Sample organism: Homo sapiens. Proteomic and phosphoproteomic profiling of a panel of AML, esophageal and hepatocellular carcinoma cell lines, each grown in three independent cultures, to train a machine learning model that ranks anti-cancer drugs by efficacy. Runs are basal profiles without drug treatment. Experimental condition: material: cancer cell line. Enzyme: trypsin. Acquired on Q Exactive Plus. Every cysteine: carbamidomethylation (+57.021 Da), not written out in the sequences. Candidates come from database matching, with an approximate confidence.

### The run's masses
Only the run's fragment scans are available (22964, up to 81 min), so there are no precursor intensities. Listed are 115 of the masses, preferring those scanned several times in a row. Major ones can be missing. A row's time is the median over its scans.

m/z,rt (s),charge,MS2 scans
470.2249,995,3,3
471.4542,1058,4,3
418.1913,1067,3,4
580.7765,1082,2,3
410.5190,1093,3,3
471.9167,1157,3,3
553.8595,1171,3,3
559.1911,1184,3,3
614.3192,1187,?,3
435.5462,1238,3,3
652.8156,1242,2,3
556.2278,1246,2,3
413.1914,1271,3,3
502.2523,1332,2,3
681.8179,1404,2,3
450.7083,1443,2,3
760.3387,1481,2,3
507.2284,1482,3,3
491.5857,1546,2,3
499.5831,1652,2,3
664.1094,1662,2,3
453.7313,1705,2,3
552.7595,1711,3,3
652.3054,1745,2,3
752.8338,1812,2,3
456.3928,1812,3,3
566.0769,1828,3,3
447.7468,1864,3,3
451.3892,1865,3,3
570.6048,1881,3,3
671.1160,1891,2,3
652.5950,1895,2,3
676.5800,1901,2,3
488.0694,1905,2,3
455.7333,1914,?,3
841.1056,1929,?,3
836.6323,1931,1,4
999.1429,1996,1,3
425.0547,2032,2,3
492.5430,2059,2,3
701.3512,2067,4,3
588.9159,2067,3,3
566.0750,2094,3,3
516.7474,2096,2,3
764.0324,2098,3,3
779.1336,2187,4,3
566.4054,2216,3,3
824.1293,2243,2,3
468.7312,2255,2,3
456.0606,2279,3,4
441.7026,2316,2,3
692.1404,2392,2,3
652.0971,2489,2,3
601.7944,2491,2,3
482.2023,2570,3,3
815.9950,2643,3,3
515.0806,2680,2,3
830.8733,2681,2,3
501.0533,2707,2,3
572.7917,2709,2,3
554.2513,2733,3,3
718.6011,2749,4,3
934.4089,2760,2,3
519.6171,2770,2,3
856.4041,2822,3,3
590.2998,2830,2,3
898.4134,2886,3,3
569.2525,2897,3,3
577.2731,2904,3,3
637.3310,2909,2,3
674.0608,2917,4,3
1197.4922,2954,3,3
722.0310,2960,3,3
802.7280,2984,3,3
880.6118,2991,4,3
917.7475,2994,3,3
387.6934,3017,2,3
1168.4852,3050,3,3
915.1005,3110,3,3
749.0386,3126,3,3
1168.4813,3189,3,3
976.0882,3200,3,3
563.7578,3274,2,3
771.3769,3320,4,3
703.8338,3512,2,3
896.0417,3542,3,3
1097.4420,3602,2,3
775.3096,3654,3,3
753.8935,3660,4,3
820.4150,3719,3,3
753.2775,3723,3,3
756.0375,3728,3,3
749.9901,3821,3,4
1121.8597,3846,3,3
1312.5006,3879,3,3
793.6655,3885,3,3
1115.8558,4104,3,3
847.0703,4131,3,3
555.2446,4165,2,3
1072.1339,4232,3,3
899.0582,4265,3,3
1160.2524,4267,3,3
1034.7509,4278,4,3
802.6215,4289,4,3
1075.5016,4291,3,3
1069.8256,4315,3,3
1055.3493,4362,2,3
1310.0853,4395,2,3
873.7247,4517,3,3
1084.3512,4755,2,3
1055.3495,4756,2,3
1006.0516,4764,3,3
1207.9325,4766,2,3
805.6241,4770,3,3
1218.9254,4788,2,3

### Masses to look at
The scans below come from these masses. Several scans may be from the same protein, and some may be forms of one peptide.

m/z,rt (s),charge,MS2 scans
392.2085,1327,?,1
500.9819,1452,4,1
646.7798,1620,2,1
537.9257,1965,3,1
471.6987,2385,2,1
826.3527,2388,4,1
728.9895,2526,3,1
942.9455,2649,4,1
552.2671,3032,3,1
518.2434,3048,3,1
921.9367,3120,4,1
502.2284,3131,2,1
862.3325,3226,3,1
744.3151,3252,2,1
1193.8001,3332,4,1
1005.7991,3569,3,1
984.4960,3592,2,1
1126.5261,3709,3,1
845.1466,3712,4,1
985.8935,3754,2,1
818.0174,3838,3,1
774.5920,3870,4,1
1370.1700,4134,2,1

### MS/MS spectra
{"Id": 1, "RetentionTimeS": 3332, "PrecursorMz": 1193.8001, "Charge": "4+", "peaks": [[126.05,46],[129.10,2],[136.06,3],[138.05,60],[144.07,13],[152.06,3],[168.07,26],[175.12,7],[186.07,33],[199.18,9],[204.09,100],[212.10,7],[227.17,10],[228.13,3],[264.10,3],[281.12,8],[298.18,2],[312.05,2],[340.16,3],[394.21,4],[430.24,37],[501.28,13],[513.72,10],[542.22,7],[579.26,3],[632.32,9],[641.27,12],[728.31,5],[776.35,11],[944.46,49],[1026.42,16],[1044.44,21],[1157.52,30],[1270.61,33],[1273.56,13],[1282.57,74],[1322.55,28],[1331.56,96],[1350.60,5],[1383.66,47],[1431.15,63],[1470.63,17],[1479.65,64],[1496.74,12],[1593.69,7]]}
Top hit: no reliable match

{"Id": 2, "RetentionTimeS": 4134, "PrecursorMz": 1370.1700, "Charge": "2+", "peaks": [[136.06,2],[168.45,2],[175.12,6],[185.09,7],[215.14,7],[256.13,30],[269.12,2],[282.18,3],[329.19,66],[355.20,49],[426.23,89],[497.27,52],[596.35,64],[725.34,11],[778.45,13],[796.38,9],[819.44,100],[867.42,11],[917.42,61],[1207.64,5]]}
Top hit: (ac)-AAAVAAPLAAGGEEAAATTSVPGS(ph)PGLPGR [0.90]
Protein: Leucine-rich repeat and calponin homology domain-containing protein 4 (LRCH4, O75427)
Assigned peaks: {"y1": 175.12, "y3": 329.19, "y6": 596.35, "y9": 917.42, "b2": 185.09, "b3": 256.13, "b4": 355.20, "b5": 426.23, "b6": 497.27, "b9": 778.45, "y9-H3PO4": 819.44, "y13-H3PO4": 1207.64, "int APL": 282.18}

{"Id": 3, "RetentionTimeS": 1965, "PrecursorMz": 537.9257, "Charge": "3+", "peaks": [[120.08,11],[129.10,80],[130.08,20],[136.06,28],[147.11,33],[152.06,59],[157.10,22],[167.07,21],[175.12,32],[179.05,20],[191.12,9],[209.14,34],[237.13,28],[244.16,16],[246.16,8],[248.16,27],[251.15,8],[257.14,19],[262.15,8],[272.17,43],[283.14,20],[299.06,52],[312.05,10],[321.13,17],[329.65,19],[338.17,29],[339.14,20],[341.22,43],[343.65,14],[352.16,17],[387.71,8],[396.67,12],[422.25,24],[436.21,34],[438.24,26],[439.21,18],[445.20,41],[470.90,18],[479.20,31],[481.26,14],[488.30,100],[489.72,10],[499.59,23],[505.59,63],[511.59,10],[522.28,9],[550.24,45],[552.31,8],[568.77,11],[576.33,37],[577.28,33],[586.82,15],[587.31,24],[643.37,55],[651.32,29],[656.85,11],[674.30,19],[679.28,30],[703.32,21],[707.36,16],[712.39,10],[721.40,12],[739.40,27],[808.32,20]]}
Top hit: SNHLNHVS(ph)PGQLTK [0.99]
Protein: Cyclin-Y-like protein 1 (CCNYL1, Q8N7R7)
Assigned peaks: {"y1": 147.11, "y2": 248.16, "y6": 643.37, "y12^3": 470.90, "b3": 339.14, "b6": 703.32, "b6^2": 352.16, "y1-H2O": 129.10, "y1-NH3": 130.08, "y7-H3PO4": 712.39, "y12-H3PO4^2": 656.85, "b3-H2O": 321.13, "b6-NH3^2": 343.65, "b8-H3PO4^2": 436.21, "b11-H3PO4^2": 577.28, "int PGQ": 283.14}

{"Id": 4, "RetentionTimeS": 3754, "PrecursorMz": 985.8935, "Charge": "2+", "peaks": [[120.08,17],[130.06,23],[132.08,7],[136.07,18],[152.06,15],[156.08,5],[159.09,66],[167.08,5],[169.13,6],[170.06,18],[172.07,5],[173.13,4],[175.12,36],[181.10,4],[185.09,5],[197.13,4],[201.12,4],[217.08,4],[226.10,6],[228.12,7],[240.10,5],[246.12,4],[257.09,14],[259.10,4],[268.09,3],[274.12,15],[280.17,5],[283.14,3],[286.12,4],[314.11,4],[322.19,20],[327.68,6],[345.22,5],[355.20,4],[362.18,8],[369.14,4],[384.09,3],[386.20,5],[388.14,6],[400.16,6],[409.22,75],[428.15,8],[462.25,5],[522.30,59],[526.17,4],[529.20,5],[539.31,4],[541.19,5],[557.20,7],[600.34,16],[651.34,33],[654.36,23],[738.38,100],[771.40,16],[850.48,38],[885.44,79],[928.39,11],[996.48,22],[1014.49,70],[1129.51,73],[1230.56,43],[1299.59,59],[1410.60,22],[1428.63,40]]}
Top hit: WSGNES(ph)TDEFSELSFR [0.99]
Protein: Leucine-rich repeat and calponin homology domain-containing protein 4 (LRCH4, O75427)
Assigned peaks: {"y1": 175.12, "y2": 322.19, "y3": 409.22, "y4": 522.30, "y5": 651.34, "y6": 738.38, "y7": 885.44, "y8": 1014.49, "y9": 1129.51, "y10": 1230.56, "b2": 274.12, "y8-H2O": 996.48, "y11-H3PO4": 1299.59, "y12-H3PO4": 1428.63, "b4-NH3": 428.15, "b5-NH3": 557.20, "a2": 246.12, "int GN": 172.07, "int LS-CO": 173.13, "int LS": 201.12, "int TD": 217.08, "int SGN": 259.10, "int SGNE": 388.14, "imm F": 120.08, "imm W": 159.09}

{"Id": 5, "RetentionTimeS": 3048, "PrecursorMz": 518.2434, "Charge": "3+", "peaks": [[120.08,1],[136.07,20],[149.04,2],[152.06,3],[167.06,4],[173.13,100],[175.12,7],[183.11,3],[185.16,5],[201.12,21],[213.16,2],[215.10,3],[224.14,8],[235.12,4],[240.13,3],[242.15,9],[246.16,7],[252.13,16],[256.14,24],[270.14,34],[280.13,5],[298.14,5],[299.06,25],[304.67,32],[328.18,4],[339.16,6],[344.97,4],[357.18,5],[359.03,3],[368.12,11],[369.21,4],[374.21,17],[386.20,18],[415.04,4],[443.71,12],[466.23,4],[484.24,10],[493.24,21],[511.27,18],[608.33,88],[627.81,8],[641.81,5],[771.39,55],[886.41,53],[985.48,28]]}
Top hit: SLS(ph)SLVDYPHQAR [0.95]
Protein: Rho GTPase-activating protein 45 (ARHGAP45, Q92619)
Assigned peaks: {"y1": 175.12, "y2": 246.16, "y3": 374.21, "y4": 511.27, "y4^2": 256.14, "y5": 608.33, "y5^2": 304.67, "y6": 771.39, "y6^2": 386.20, "y7": 886.41, "y7^2": 443.71, "y8": 985.48, "y8^2": 493.24, "b2": 201.12, "b3": 368.12, "y8-H2O^2": 484.24, "y11-H3PO4^2": 627.81, "b2-H2O": 183.11, "b3-H3PO4": 270.14, "b4-H3PO4": 357.18, "a2": 173.13, "int LV-CO": 185.16, "int LV": 213.16, "int VD": 215.10, "int PH": 235.12, "int LVD": 328.18, "imm Y": 136.07}

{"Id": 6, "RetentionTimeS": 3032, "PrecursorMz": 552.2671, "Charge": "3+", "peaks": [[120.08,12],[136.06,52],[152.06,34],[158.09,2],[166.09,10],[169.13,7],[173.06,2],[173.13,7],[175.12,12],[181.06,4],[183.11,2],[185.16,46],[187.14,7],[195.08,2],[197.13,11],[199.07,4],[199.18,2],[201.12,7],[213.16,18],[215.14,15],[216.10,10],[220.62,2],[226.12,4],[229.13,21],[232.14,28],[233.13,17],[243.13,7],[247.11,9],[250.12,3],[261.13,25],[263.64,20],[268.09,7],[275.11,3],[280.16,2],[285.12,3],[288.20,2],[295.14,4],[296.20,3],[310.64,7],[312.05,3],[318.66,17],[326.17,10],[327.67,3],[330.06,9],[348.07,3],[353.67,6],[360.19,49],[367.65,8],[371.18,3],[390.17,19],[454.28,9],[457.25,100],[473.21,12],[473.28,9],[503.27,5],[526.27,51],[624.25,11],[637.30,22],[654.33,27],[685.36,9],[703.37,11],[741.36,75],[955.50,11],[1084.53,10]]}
Top hit: none found

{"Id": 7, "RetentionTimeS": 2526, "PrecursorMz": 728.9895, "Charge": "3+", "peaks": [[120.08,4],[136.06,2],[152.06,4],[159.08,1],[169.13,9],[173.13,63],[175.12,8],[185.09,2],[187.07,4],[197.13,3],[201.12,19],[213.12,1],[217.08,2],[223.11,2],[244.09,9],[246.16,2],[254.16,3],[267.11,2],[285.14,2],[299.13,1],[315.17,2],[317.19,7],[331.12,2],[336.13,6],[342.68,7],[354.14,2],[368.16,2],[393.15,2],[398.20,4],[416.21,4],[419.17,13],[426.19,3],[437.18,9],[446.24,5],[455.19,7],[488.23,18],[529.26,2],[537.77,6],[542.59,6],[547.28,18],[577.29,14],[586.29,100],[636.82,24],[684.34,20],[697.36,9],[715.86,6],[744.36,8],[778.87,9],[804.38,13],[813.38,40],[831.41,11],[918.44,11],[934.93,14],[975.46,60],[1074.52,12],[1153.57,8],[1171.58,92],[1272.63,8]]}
Top hit: SLGGESS(ph)GGTTPVGSFHTEAAR [0.85] or SLGGES(ph)SGGTTPVGSFHTEAAR [0.15]
Protein: Rho guanine nucleotide exchange factor 11 (ARHGEF11, O15085)
Assigned peaks under the best match: {"y1": 175.12, "y2": 246.16, "y3": 317.19, "y4": 446.24, "y5": 547.28, "y6": 684.34, "y6^2": 342.68, "y7": 831.41, "y7^2": 416.21, "y8": 918.44, "y9": 975.46, "y9^2": 488.23, "y10": 1074.52, "y10^2": 537.77, "y11": 1171.58, "y11^2": 586.29, "y12": 1272.63, "y12^2": 636.82, "y14^2": 715.86, "y15^2": 744.36, "b2": 201.12, "b4": 315.17, "y11-H2O": 1153.57, "y11-H2O^2": 577.29, "y16-H3PO4^2": 778.87, "b5-H2O": 426.19, "a2": 173.13, "int GT": 159.08, "int PV-CO": 169.13, "int GE": 187.07, "int PV": 197.13, "int ES": 217.08, "int GGE": 244.09, "int GGES": 331.12, "int HTE": 368.16, "imm F": 120.08}

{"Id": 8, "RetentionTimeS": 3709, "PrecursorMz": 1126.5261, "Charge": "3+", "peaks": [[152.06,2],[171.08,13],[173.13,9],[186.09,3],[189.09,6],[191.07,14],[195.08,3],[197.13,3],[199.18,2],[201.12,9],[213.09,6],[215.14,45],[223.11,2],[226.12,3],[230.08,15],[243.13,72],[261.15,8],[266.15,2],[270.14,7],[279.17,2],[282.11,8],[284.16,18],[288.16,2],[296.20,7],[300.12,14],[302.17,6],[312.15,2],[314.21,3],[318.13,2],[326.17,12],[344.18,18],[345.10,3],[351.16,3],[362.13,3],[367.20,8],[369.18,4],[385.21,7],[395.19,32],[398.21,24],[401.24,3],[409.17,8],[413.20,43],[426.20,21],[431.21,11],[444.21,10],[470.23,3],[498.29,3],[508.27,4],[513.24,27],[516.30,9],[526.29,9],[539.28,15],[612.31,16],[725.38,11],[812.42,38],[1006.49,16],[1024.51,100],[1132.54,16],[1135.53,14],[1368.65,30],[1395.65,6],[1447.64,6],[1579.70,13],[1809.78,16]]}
Top hit: IETSIGQSTVIIDLTEDS(ph)NEQPDSLVDHNK [0.90] or IETSIGQSTVIIDLT(ph)EDSNEQPDSLVDHNK [0.05]
Protein: Chromatin assembly factor 1 subunit A (CHAF1A, Q13111)
Assigned peaks under the best match: {"y2": 261.15, "y3": 398.21, "y4": 513.24, "y5": 612.31, "y7": 812.42, "y9": 1024.51, "y12": 1395.65, "b2": 243.13, "b3": 344.18, "b4": 431.21, "y9-H2O": 1006.49, "y10-NH3": 1135.53, "y14-H3PO4": 1579.70, "y16-H3PO4": 1809.78, "y20-H3PO4^2": 1132.54, "y25-H3PO4^2": 1368.65, "b3-H2O": 326.17, "b4-H2O": 413.20, "b5-H2O": 526.29, "a2": 215.14, "int TS-H2O": 171.08, "int SI-CO": 173.13, "int GQ": 186.09, "int TS": 189.09, "int SI": 201.12, "int PD": 213.09, "int QP": 226.12, "int STV-H2O": 270.14, "int PDS-H2O": 282.11, "int TSI-H2O": 284.16, "int STV": 288.16, "int TVI-H2O": 296.20, "int PDS": 300.12, "int TSI": 302.17, "int TVI": 314.21, "int ETS": 318.13, "int STVI": 401.24}

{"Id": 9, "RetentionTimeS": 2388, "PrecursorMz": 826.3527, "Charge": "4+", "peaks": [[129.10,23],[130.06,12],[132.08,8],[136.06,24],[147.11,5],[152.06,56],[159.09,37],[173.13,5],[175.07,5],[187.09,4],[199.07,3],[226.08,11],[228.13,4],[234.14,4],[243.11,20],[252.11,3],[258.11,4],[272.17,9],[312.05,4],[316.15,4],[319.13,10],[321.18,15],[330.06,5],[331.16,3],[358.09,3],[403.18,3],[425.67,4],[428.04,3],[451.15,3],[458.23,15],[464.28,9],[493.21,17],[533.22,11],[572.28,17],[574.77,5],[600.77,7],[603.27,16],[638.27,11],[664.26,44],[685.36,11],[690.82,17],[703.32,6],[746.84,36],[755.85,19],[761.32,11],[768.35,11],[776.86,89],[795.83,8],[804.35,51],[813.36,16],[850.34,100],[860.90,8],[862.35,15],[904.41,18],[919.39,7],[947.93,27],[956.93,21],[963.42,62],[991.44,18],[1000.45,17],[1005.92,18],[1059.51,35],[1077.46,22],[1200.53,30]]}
Top hit: KSDSDMWINQSSSLDSSTSS(ph)QEHLNHSSK [0.75] or KSDSDMWINQSSSLDSS(ph)TSSQEHLNHSSK [0.10] or KSDSDMWINQSSSLDSSTS(ph)SQEHLNHSSK [0.05] or KSDSDMWINQSSSLDSST(ph)SSQEHLNHSSK [0.05]
Protein: Afadin (AFDN, P55196)
Assigned peaks under the best match: {"y1": 147.11, "y2": 234.14, "y3": 321.18, "y4": 458.23, "y5": 572.28, "y6": 685.36, "y13^2": 761.32, "y15^2": 862.35, "y18^2": 1005.92, "b3": 331.16, "b5": 533.22, "b6": 664.26, "b7": 850.34, "b7^2": 425.67, "b8": 963.42, "b9": 1077.46, "b10^2": 603.27, "y1-H2O": 129.10, "y10-H3PO4^2": 574.77, "y14-H3PO4^2": 755.85, "y14-H2O^2": 795.83, "y15-H3PO4^2": 813.36, "y18-H3PO4^2": 956.93, "y19-H3PO4^2": 1000.45, "b5-H2O^2": 258.11, "b11-NH3^2": 638.27, "int SS": 175.07, "int IN": 228.13, "int NQ": 243.11, "int NH": 252.11, "int SLD": 316.15, "int SSLD": 403.18, "imm W": 159.09}

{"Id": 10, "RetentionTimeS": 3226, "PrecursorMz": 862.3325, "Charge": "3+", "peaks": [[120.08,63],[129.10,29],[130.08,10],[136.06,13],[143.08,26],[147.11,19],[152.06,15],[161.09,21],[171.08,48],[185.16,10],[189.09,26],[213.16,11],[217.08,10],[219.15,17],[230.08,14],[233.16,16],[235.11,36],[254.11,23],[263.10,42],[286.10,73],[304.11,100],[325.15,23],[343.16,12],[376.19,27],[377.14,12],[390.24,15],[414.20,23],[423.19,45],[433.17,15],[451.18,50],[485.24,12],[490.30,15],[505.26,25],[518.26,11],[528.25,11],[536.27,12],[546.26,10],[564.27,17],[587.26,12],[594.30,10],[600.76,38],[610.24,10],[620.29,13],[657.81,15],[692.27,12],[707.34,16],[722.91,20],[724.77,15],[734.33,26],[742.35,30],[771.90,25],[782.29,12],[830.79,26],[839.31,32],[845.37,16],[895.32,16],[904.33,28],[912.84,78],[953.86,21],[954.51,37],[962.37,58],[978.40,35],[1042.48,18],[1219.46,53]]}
Top hit: STDFIVFNDNDGS(ph)DDENDDKDK [0.99]
Protein: Zinc finger protein 292 (ZNF292, O60281)
Assigned peaks: {"y1": 147.11, "y3": 390.24, "y4": 505.26, "y5": 620.29, "y6": 734.33, "y8": 978.40, "b2": 189.09, "b3": 304.11, "b4": 451.18, "b5": 564.27, "y1-H2O": 129.10, "y1-NH3": 130.08, "y7-H2O": 845.37, "y7-H2O^2": 423.19, "y11-H3PO4": 1219.46, "y11-H3PO4^2": 610.24, "y13-H3PO4^2": 724.77, "y14-H3PO4^2": 782.29, "y15-H3PO4^2": 839.31, "y16-H3PO4^2": 912.84, "y17-H3PO4^2": 962.37, "b2-H2O": 171.08, "b3-H2O": 286.10, "b4-H2O": 433.17, "b5-H2O": 546.26, "a2": 161.09, "a5": 536.27, "int IV-CO": 185.16, "int IV": 213.16, "int ND": 230.08, "int DF-CO": 235.11, "int DF": 263.10, "int DFI": 376.19, "int FND": 377.14, "imm F": 120.08}

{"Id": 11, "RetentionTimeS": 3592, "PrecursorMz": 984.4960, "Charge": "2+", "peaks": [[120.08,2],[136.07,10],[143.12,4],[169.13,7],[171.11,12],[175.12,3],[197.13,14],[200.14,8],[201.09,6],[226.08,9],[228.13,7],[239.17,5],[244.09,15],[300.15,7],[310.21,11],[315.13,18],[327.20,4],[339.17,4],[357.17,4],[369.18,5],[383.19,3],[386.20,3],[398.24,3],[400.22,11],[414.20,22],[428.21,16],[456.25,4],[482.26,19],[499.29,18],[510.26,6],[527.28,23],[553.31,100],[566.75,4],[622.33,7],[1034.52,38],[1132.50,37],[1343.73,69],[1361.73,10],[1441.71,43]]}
Top hit: VAENIPVIPLSDS(ph)PPPSR [0.95]
Protein: NK-tumor recognition protein (NKTR, P30414)
Assigned peaks: {"y1": 175.12, "y4": 456.25, "y5": 553.31, "y10": 1132.50, "y10^2": 566.75, "y13": 1441.71, "b2": 171.11, "b3": 300.15, "b4": 414.20, "b5": 527.28, "y6-H3PO4": 622.33, "y10-H3PO4": 1034.52, "y13-H3PO4": 1343.73, "b5-NH3": 510.26, "a2": 143.12, "a4": 386.20, "a5": 499.29, "int PV-CO": 169.13, "int PV": 197.13, "int NI-CO": 200.14, "int AE": 201.09, "int EN-H2O": 226.08, "int NI": 228.13, "int EN": 244.09, "int IPV": 310.21, "int AEN": 315.13, "int ENI-H2O": 339.17, "int ENI": 357.17, "int AENI": 428.21}

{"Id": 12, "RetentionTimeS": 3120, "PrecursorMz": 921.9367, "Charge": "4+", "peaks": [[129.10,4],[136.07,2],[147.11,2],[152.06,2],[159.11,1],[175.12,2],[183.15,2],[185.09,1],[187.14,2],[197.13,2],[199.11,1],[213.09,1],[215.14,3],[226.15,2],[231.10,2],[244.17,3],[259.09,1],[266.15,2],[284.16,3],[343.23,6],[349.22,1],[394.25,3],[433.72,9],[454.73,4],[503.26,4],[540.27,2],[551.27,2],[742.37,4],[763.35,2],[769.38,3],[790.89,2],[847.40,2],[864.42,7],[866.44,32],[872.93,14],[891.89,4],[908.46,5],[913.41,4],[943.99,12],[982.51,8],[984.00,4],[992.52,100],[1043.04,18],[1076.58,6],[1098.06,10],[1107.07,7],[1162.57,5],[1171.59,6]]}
Top hit: ITS(ph)VSTGNLCTEEQTPPPRPEAYPIPTQTYTR [0.35] or ITSVS(ph)TGNLCTEEQTPPPRPEAYPIPTQTYTR [0.30] or ITSVST(ph)GNLCTEEQTPPPRPEAYPIPTQTYTR [0.15]
Protein: Afadin (AFDN, P55196), if the peptide is right
Assigned peaks under the best match: {"y1": 175.12, "y4": 540.27, "y6": 769.38, "y7": 866.44, "y7^2": 433.72, "y9": 1076.58, "y16^2": 943.99, "y17^2": 992.52, "y18^2": 1043.04, "y19^2": 1107.07, "y20^2": 1171.59, "b2": 215.14, "y17-NH3^2": 984.00, "y19-H2O^2": 1098.06, "b2-H2O": 197.13, "b3-H3PO4": 284.16, "b8-H3PO4": 742.37, "a2": 187.14, "int TP": 199.11, "int TE-H2O": 213.09, "int TE": 231.10, "int EE": 259.09}

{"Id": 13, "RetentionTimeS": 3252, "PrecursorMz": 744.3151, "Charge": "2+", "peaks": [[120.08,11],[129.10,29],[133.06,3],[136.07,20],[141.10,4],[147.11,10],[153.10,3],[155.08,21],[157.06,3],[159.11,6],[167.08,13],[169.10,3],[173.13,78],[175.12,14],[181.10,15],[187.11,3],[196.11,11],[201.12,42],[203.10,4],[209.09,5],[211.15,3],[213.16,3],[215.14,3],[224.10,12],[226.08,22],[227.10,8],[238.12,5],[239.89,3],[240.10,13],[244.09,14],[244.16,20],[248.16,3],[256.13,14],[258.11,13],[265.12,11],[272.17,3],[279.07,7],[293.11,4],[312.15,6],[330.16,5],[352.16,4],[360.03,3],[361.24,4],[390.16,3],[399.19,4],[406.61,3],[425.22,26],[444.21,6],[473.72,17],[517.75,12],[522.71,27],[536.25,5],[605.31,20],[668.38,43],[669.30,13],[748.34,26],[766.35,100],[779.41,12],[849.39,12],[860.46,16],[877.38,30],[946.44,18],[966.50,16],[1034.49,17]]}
Top hit: SLENPT(ph)PPFT(ph)PK [0.99]
Protein: Rho guanine nucleotide exchange factor 11 (ARHGEF11, O15085)
Assigned peaks: {"y1": 147.11, "y2": 244.16, "y5": 669.30, "y6": 766.35, "y8^2": 522.71, "b2": 201.12, "b3": 330.16, "b4": 444.21, "y1-H2O": 129.10, "y6-H3PO4": 668.38, "y6-H2O": 748.34, "y7-H3PO4": 849.39, "y8-H3PO4": 946.44, "y8-H3PO4^2": 473.72, "b3-H2O": 312.15, "a2": 173.13, "int EN": 244.09, "int PT(ph)": 279.07, "imm F": 120.08}

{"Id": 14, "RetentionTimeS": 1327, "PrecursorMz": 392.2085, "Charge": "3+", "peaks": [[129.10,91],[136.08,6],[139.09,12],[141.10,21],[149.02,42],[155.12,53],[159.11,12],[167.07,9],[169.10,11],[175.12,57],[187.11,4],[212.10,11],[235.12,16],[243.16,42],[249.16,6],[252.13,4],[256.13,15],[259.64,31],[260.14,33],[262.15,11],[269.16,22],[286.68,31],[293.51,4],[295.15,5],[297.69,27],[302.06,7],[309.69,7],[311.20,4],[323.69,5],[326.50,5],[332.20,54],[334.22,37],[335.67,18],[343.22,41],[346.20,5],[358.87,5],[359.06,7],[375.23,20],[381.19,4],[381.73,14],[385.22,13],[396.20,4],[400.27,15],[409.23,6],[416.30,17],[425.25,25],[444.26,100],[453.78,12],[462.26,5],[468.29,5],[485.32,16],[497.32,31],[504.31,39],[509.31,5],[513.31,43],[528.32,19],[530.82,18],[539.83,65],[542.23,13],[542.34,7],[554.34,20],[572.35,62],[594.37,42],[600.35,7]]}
Top hit: ARSVS(ph)PPPKR [0.99]
Protein: Serine/arginine-rich splicing factor 6 (SRSF6, Q13247)
Assigned peaks: {"y1": 175.12, "y3": 400.27, "y4": 497.32, "y4^2": 249.16, "y5": 594.37, "y5^2": 297.69, "y6^2": 381.19, "y6-H3PO4^2": 332.20, "y7-H3PO4^2": 381.73, "y8-H3PO4^2": 425.25}

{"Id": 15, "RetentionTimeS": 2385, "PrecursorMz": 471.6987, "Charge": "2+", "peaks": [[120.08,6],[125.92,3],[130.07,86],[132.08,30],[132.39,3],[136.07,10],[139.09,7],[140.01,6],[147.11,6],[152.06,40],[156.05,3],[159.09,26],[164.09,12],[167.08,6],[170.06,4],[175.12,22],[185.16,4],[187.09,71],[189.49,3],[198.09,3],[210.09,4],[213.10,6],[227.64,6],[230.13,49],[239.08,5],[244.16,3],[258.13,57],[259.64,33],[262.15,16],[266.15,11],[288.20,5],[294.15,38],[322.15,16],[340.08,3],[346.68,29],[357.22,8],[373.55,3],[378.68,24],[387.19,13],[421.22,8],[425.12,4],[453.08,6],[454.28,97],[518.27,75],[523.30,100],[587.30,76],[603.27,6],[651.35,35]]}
Top hit: AWS(ph)PVM(ox)R [0.99]
Protein: Rho GTPase-activating protein 45 (ARHGAP45, Q92619)
Assigned peaks: {"y1": 175.12, "y2": 322.15, "y3": 421.22, "y4": 518.27, "y4^2": 259.64, "b2": 258.13, "b3": 425.12, "y3-CH4SO": 357.22, "y4-CH4SO": 454.28, "y4-CH4SO^2": 227.64, "y5-H3PO4": 587.30, "y5-H3PO4^2": 294.15, "y6-H3PO4^2": 387.19, "a2": 230.13, "imm W": 159.09}

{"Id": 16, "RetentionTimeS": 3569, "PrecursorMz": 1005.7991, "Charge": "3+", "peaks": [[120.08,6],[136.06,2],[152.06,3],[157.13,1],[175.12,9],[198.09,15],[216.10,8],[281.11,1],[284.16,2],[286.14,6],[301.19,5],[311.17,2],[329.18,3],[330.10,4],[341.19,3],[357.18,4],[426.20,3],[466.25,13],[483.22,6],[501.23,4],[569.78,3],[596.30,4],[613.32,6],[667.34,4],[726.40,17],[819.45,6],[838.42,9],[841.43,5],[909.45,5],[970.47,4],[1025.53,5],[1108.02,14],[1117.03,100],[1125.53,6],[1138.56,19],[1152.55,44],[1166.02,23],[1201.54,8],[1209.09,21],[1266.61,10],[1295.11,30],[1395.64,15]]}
Top hit: GSALGDLAPSRPPSFS(ph)PCPAEDLFPGHR [0.80] or GSALGDLAPSRPPS(ph)FSPCPAEDLFPGHR [0.15]
Protein: Leucine-rich repeat and calponin homology domain-containing protein 4 (LRCH4, O75427)
Assigned peaks under the best match: {"y1": 175.12, "y4": 466.25, "y5": 613.32, "y6": 726.40, "y7": 841.43, "y8": 970.47, "y10": 1138.56, "y10^2": 569.78, "y12": 1395.64, "y20^2": 1166.02, "y21^2": 1201.54, "b3": 216.10, "b4": 329.18, "b6": 501.23, "b11": 1025.53, "y20-H3PO4^2": 1117.03, "y21-H3PO4^2": 1152.55, "y22-H3PO4^2": 1209.09, "y23-H3PO4^2": 1266.61, "y24-H3PO4^2": 1295.11, "b3-H2O": 198.09, "b4-H2O": 311.17, "b6-H2O": 483.22, "b7-H2O": 596.30, "b8-H2O": 667.34, "a4": 301.19, "int LGD": 286.14, "int PSR": 341.19, "int ALGD": 357.18, "imm F": 120.08}

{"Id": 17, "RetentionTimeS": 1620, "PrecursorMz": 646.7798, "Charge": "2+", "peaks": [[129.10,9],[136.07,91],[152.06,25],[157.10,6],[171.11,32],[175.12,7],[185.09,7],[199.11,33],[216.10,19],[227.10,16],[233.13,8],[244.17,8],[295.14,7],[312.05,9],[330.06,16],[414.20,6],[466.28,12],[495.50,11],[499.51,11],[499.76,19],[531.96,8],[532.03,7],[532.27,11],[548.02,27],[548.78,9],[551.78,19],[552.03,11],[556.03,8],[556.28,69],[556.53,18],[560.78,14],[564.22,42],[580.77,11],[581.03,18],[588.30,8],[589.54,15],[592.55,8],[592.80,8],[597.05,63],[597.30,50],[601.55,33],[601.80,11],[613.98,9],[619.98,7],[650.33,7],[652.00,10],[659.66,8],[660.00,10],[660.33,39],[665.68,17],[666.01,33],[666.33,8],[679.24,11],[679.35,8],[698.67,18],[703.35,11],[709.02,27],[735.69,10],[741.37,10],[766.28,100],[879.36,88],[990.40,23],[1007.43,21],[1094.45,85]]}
Top hit: TPSQLSDN(deam)NCR [0.70] or TPSQLSDNN(deam)CR [0.25]
Protein: Vacuolar protein sorting-associated protein 26B (VPS26B, Q4G0F5)
Assigned peaks under the best match: {"y1": 175.12, "y4": 564.22, "y5": 679.24, "y6": 766.28, "y7": 879.36, "y8": 1007.43, "y9": 1094.45, "b2": 199.11, "b4": 414.20, "y8-NH3": 990.40, "a2": 171.11}

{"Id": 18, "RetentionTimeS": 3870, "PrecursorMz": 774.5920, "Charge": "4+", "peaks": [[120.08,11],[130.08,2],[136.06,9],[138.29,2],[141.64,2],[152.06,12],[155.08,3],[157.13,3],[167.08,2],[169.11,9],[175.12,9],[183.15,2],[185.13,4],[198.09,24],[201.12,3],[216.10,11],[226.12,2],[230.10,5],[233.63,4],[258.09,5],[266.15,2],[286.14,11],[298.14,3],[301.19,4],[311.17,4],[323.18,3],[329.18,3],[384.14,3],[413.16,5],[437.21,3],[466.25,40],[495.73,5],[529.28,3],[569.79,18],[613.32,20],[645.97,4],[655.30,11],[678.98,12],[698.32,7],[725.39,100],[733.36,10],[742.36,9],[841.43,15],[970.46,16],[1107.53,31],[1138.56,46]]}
Top hit: GSALGDLAPS(ph)RPPSFS(ph)PCPAEDLFPGHR [0.40] or GSALGDLAPSRPPS(ph)FS(ph)PCPAEDLFPGHR [0.35] or GSALGDLAPS(ph)RPPS(ph)FSPCPAEDLFPGHR [0.10]
Protein: Leucine-rich repeat and calponin homology domain-containing protein 4 (LRCH4, O75427)
Assigned peaks under the best match: {"y1": 175.12, "y4": 466.25, "y4^2": 233.63, "y5": 613.32, "y7": 841.43, "y8": 970.46, "y10": 1138.56, "y10^2": 569.79, "y12^2": 698.32, "b3": 216.10, "b4": 329.18, "b3-H2O": 198.09, "b4-H2O": 311.17, "a4": 301.19, "int PG": 155.08, "int AL-CO": 157.13, "int AL": 185.13, "int PC-CO": 230.10, "int PC": 258.09, "int LGD": 286.14, "int PAE": 298.14, "int PAED": 413.16, "imm F": 120.08}

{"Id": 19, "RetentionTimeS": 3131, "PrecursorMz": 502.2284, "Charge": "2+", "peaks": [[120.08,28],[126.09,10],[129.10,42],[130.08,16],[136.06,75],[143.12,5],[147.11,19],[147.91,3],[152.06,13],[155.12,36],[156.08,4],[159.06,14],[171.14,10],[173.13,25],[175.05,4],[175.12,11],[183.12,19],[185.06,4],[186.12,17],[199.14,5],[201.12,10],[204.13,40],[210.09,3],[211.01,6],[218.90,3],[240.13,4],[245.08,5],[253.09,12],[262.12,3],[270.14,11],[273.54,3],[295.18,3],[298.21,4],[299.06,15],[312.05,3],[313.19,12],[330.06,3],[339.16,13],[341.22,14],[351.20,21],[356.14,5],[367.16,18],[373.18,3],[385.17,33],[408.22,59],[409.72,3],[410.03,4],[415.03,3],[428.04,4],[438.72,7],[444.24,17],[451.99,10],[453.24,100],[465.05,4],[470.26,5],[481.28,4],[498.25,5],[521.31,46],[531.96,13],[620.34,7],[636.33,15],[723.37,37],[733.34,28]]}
Top hit: S(ph)LSDIGFGK [0.95]
Protein: Cyclin-dependent kinase 18 (CDK18, Q07002)
Assigned peaks: {"y1": 147.11, "y2": 204.13, "y3": 351.20, "y4": 408.22, "y5": 521.31, "y6": 636.33, "y7": 723.37, "y1-H2O": 129.10, "y1-NH3": 130.08, "y2-H2O": 186.12, "y8-H2O^2": 409.72, "b3-H3PO4": 270.14, "b4-H3PO4": 385.17, "b5-H3PO4": 498.25, "a2": 253.09, "parent-H3PO4^2": 453.24, "int LS-CO": 173.13, "int LS": 201.12, "int GFG": 262.12, "imm F": 120.08}

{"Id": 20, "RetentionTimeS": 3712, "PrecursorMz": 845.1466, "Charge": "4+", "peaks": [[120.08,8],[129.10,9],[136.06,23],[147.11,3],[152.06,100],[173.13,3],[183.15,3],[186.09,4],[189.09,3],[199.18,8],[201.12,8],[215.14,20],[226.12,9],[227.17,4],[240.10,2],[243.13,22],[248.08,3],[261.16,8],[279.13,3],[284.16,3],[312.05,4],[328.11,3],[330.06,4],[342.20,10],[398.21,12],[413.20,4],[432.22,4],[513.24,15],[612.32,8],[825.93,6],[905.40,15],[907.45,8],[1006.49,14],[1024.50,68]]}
Top hit: IETSIGQSTVIIDLTEDS(ph)NEQPDSLVDHNK [0.40] or IETSIGQSTVIIDLT(ph)EDSNEQPDSLVDHNK [0.25] or IETS(ph)IGQSTVIIDLTEDSNEQPDSLVDHNK [0.05] or IETSIGQSTVIIDLTEDSNEQPDS(ph)LVDHNK [0.05]
Protein: Chromatin assembly factor 1 subunit A (CHAF1A, Q13111), if the peptide is right
Assigned peaks under the best match: {"y1": 147.11, "y2": 261.16, "y3": 398.21, "y4": 513.24, "y5": 612.32, "y9": 1024.50, "b2": 243.13, "y9-H2O": 1006.49, "y16-H3PO4^2": 905.40, "b4-H2O": 413.20, "a2": 215.14, "int SI-CO": 173.13, "int GQ": 186.09, "int TS": 189.09, "int II-CO": 199.18, "int SI": 201.12, "int QP": 226.12, "int II": 227.17, "int IID": 342.20}

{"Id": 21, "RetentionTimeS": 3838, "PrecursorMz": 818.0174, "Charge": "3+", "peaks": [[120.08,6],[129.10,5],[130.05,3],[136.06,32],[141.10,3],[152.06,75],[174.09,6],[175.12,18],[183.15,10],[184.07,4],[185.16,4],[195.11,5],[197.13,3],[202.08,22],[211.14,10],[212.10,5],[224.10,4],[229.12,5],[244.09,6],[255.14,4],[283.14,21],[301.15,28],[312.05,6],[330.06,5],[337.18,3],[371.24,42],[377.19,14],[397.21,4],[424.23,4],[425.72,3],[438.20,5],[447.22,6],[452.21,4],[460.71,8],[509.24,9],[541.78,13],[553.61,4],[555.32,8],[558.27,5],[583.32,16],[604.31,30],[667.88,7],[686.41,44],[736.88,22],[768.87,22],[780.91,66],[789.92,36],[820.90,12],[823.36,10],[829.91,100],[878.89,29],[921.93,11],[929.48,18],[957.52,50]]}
Top hit: NSVLS(ph)DPGLDS(ph)PRTS(ph)PVIMAR [0.80] or NSVLS(ph)DPGLDS(ph)PRT(ph)SPVIMAR [0.10]
Protein: Rho guanine nucleotide exchange factor 11 (ARHGEF11, O15085)
Assigned peaks under the best match: {"y1": 175.12, "y3": 377.19, "y10^2": 604.31, "y15^2": 878.89, "b2": 202.08, "b3": 301.15, "y10-H3PO4^2": 555.32, "y15-H3PO4^2": 829.91, "b2-H2O": 184.07, "b3-H2O": 283.14, "b4-NH3": 397.21, "a2": 174.09}

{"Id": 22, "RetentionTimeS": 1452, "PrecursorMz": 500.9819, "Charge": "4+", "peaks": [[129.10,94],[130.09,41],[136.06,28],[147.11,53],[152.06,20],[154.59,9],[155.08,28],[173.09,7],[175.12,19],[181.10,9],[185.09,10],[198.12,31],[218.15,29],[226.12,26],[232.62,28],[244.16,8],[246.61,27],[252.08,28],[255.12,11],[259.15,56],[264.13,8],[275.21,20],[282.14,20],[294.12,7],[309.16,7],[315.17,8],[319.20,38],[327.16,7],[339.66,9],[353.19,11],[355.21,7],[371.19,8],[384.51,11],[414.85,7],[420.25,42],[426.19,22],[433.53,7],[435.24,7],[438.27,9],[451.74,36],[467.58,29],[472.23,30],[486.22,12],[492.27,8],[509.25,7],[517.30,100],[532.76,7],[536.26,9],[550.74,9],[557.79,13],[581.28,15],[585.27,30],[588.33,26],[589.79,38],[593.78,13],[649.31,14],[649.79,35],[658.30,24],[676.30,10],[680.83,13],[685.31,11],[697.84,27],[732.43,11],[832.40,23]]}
Top hit: KSHSS(ph)PSLHQDEAPTTAK [0.55] or KS(ph)HSSPSLHQDEAPTTAK [0.25] or KSHS(ph)SPSLHQDEAPTTAK [0.15]
Protein: PH and SEC7 domain-containing protein 4 (PSD4, Q8NDX1)
Assigned peaks under the best match: {"y1": 147.11, "y2": 218.15, "y3": 319.20, "y4": 420.25, "y5": 517.30, "y5^2": 259.15, "y6": 588.33, "y8": 832.40, "y12^2": 649.31, "y13^2": 697.84, "b3": 353.19, "b10^2": 585.27, "y1-H2O": 129.10, "y1-NH3": 130.09, "b2-H2O": 198.12, "b5-H3PO4": 509.25, "b5-H3PO4^2": 255.12, "b9-H3PO4^2": 472.23, "b10-H3PO4^2": 536.26, "b11-H3PO4^2": 593.78, "b12-H3PO4^2": 658.30, "int TA-H2O": 155.08, "int TA": 173.09, "int PS": 185.09, "int APTT": 371.19}

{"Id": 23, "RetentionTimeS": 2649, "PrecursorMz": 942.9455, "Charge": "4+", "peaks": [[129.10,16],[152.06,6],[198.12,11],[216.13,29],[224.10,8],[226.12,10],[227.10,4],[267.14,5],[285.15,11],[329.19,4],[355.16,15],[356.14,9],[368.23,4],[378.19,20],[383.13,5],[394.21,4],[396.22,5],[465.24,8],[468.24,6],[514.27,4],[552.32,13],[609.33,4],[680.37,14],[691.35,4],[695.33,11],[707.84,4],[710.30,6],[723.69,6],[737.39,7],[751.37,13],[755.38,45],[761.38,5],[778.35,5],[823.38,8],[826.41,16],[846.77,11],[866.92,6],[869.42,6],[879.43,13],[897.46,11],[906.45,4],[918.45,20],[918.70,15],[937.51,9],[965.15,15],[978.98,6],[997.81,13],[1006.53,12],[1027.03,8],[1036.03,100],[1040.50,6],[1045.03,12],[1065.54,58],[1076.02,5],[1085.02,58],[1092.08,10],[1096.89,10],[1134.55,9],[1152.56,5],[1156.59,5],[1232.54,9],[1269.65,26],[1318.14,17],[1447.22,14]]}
Top hit: SKS(ph)PGLGAPEEPQEIPLKTERPDS(ph)PAAAPGSGGAPGR [0.85] or SKS(ph)PGLGAPEEPQEIPLKT(ph)ERPDSPAAAPGSGGAPGR [0.10] or S(ph)KSPGLGAPEEPQEIPLKTERPDS(ph)PAAAPGSGGAPGR [0.05]
Protein: Sal-like protein 3 (SALL3, Q9BXA9)
Assigned peaks under the best match: {"y3": 329.19, "y6": 514.27, "y9": 755.38, "y9^2": 378.19, "y10": 826.41, "y11": 897.46, "y13": 1065.54, "y14": 1232.54, "y23^3": 761.38, "y26^3": 879.43, "y29^3": 997.81, "y31^3": 1040.50, "b2": 216.13, "b3": 383.13, "b8": 778.35, "b20^2": 1085.02, "b20^3": 723.69, "y19-H3PO4^2": 866.92, "y26-H3PO4^2": 1269.65, "y29-H3PO4^2": 1447.22, "b2-H2O": 198.12, "b3-H3PO4": 285.15, "b6-H3PO4": 552.32, "b7-H3PO4": 609.33, "b8-H3PO4": 680.37, "b14-H3PO4^2": 695.33, "b20-H3PO4^2": 1036.03, "b20-H2O^2": 1076.02, "parent-H3PO4^4": 918.45, "int PQ": 226.12, "int PE": 227.10, "int EPQ": 355.16, "int PGLGA": 396.22, "int PAAAPG": 465.24, "int PQEI": 468.24, "int PEEPQE": 710.30, "parent-H3PO4^4 iso1": 918.70}

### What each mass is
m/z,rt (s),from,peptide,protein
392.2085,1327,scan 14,ARSVS(ph)PPPKR,SRSF6
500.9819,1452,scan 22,KSHSS(ph)PSLHQDEAPTTAK (site uncertain),PSD4
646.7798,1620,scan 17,TPSQLSDN(deam)NCR (site uncertain),VPS26B
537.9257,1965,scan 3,SNHLNHVS(ph)PGQLTK,CCNYL1
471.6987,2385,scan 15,AWS(ph)PVM(ox)R,ARHGAP45
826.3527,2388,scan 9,KSDSDMWINQSSSLDSSTSS(ph)QEHLNHSSK (site uncertain),AFDN
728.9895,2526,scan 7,SLGGESS(ph)GGTTPVGSFHTEAAR (site uncertain),ARHGEF11
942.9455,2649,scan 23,SKS(ph)PGLGAPEEPQEIPLKTERPDS(ph)PAAAPGSGGAPGR (site uncertain),SALL3
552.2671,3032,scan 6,unknown,-
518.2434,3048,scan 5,SLS(ph)SLVDYPHQAR,ARHGAP45
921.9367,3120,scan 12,ITS(ph)VSTGNLCTEEQTPPPRPEAYPIPTQTYTR (only a guess),"AFDN, if the peptide is right"
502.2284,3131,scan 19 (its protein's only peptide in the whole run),S(ph)LSDIGFGK,CDK18 (rests on one peptide)
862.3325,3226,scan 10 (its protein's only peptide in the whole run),STDFIVFNDNDGS(ph)DDENDDKDK,ZNF292 (rests on one peptide)
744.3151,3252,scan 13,SLENPT(ph)PPFT(ph)PK,ARHGEF11
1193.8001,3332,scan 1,unknown,-
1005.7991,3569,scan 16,GSALGDLAPSRPPSFS(ph)PCPAEDLFPGHR (site uncertain),LRCH4
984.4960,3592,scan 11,VAENIPVIPLSDS(ph)PPPSR,NKTR
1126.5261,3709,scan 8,IETSIGQSTVIIDLTEDS(ph)NEQPDSLVDHNK (site uncertain),CHAF1A
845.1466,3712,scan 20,IETSIGQSTVIIDLTEDS(ph)NEQPDSLVDHNK (only a guess),"CHAF1A, if the peptide is right"
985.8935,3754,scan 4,WSGNES(ph)TDEFSELSFR,LRCH4
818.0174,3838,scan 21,NSVLS(ph)DPGLDS(ph)PRTS(ph)PVIMAR (site uncertain),ARHGEF11
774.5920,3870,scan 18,GSALGDLAPS(ph)RPPSFS(ph)PCPAEDLFPGHR (site uncertain),LRCH4
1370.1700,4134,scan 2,(ac)-AAAVAAPLAAGGEEAAATTSVPGS(ph)PGLPGR,LRCH4

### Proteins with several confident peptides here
- Scans 2, 4, 16 and 18: 3 peptides of Leucine-rich repeat and calponin homology domain-containing protein 4 (LRCH4, O75427). These scans cover residues 2-31, 266-293 and 312-327 of its 683 residues.
- Scans 5 and 15: 2 peptides of Rho GTPase-activating protein 45 (ARHGAP45, Q92619). These scans cover residues 567-573 and 949-961 of its 1136 residues.
- Scans 7, 13 and 21: 3 peptides of Rho guanine nucleotide exchange factor 11 (ARHGEF11, O15085). These scans cover residues 241-261, 663-674 and 1452-1473 of its 1522 residues.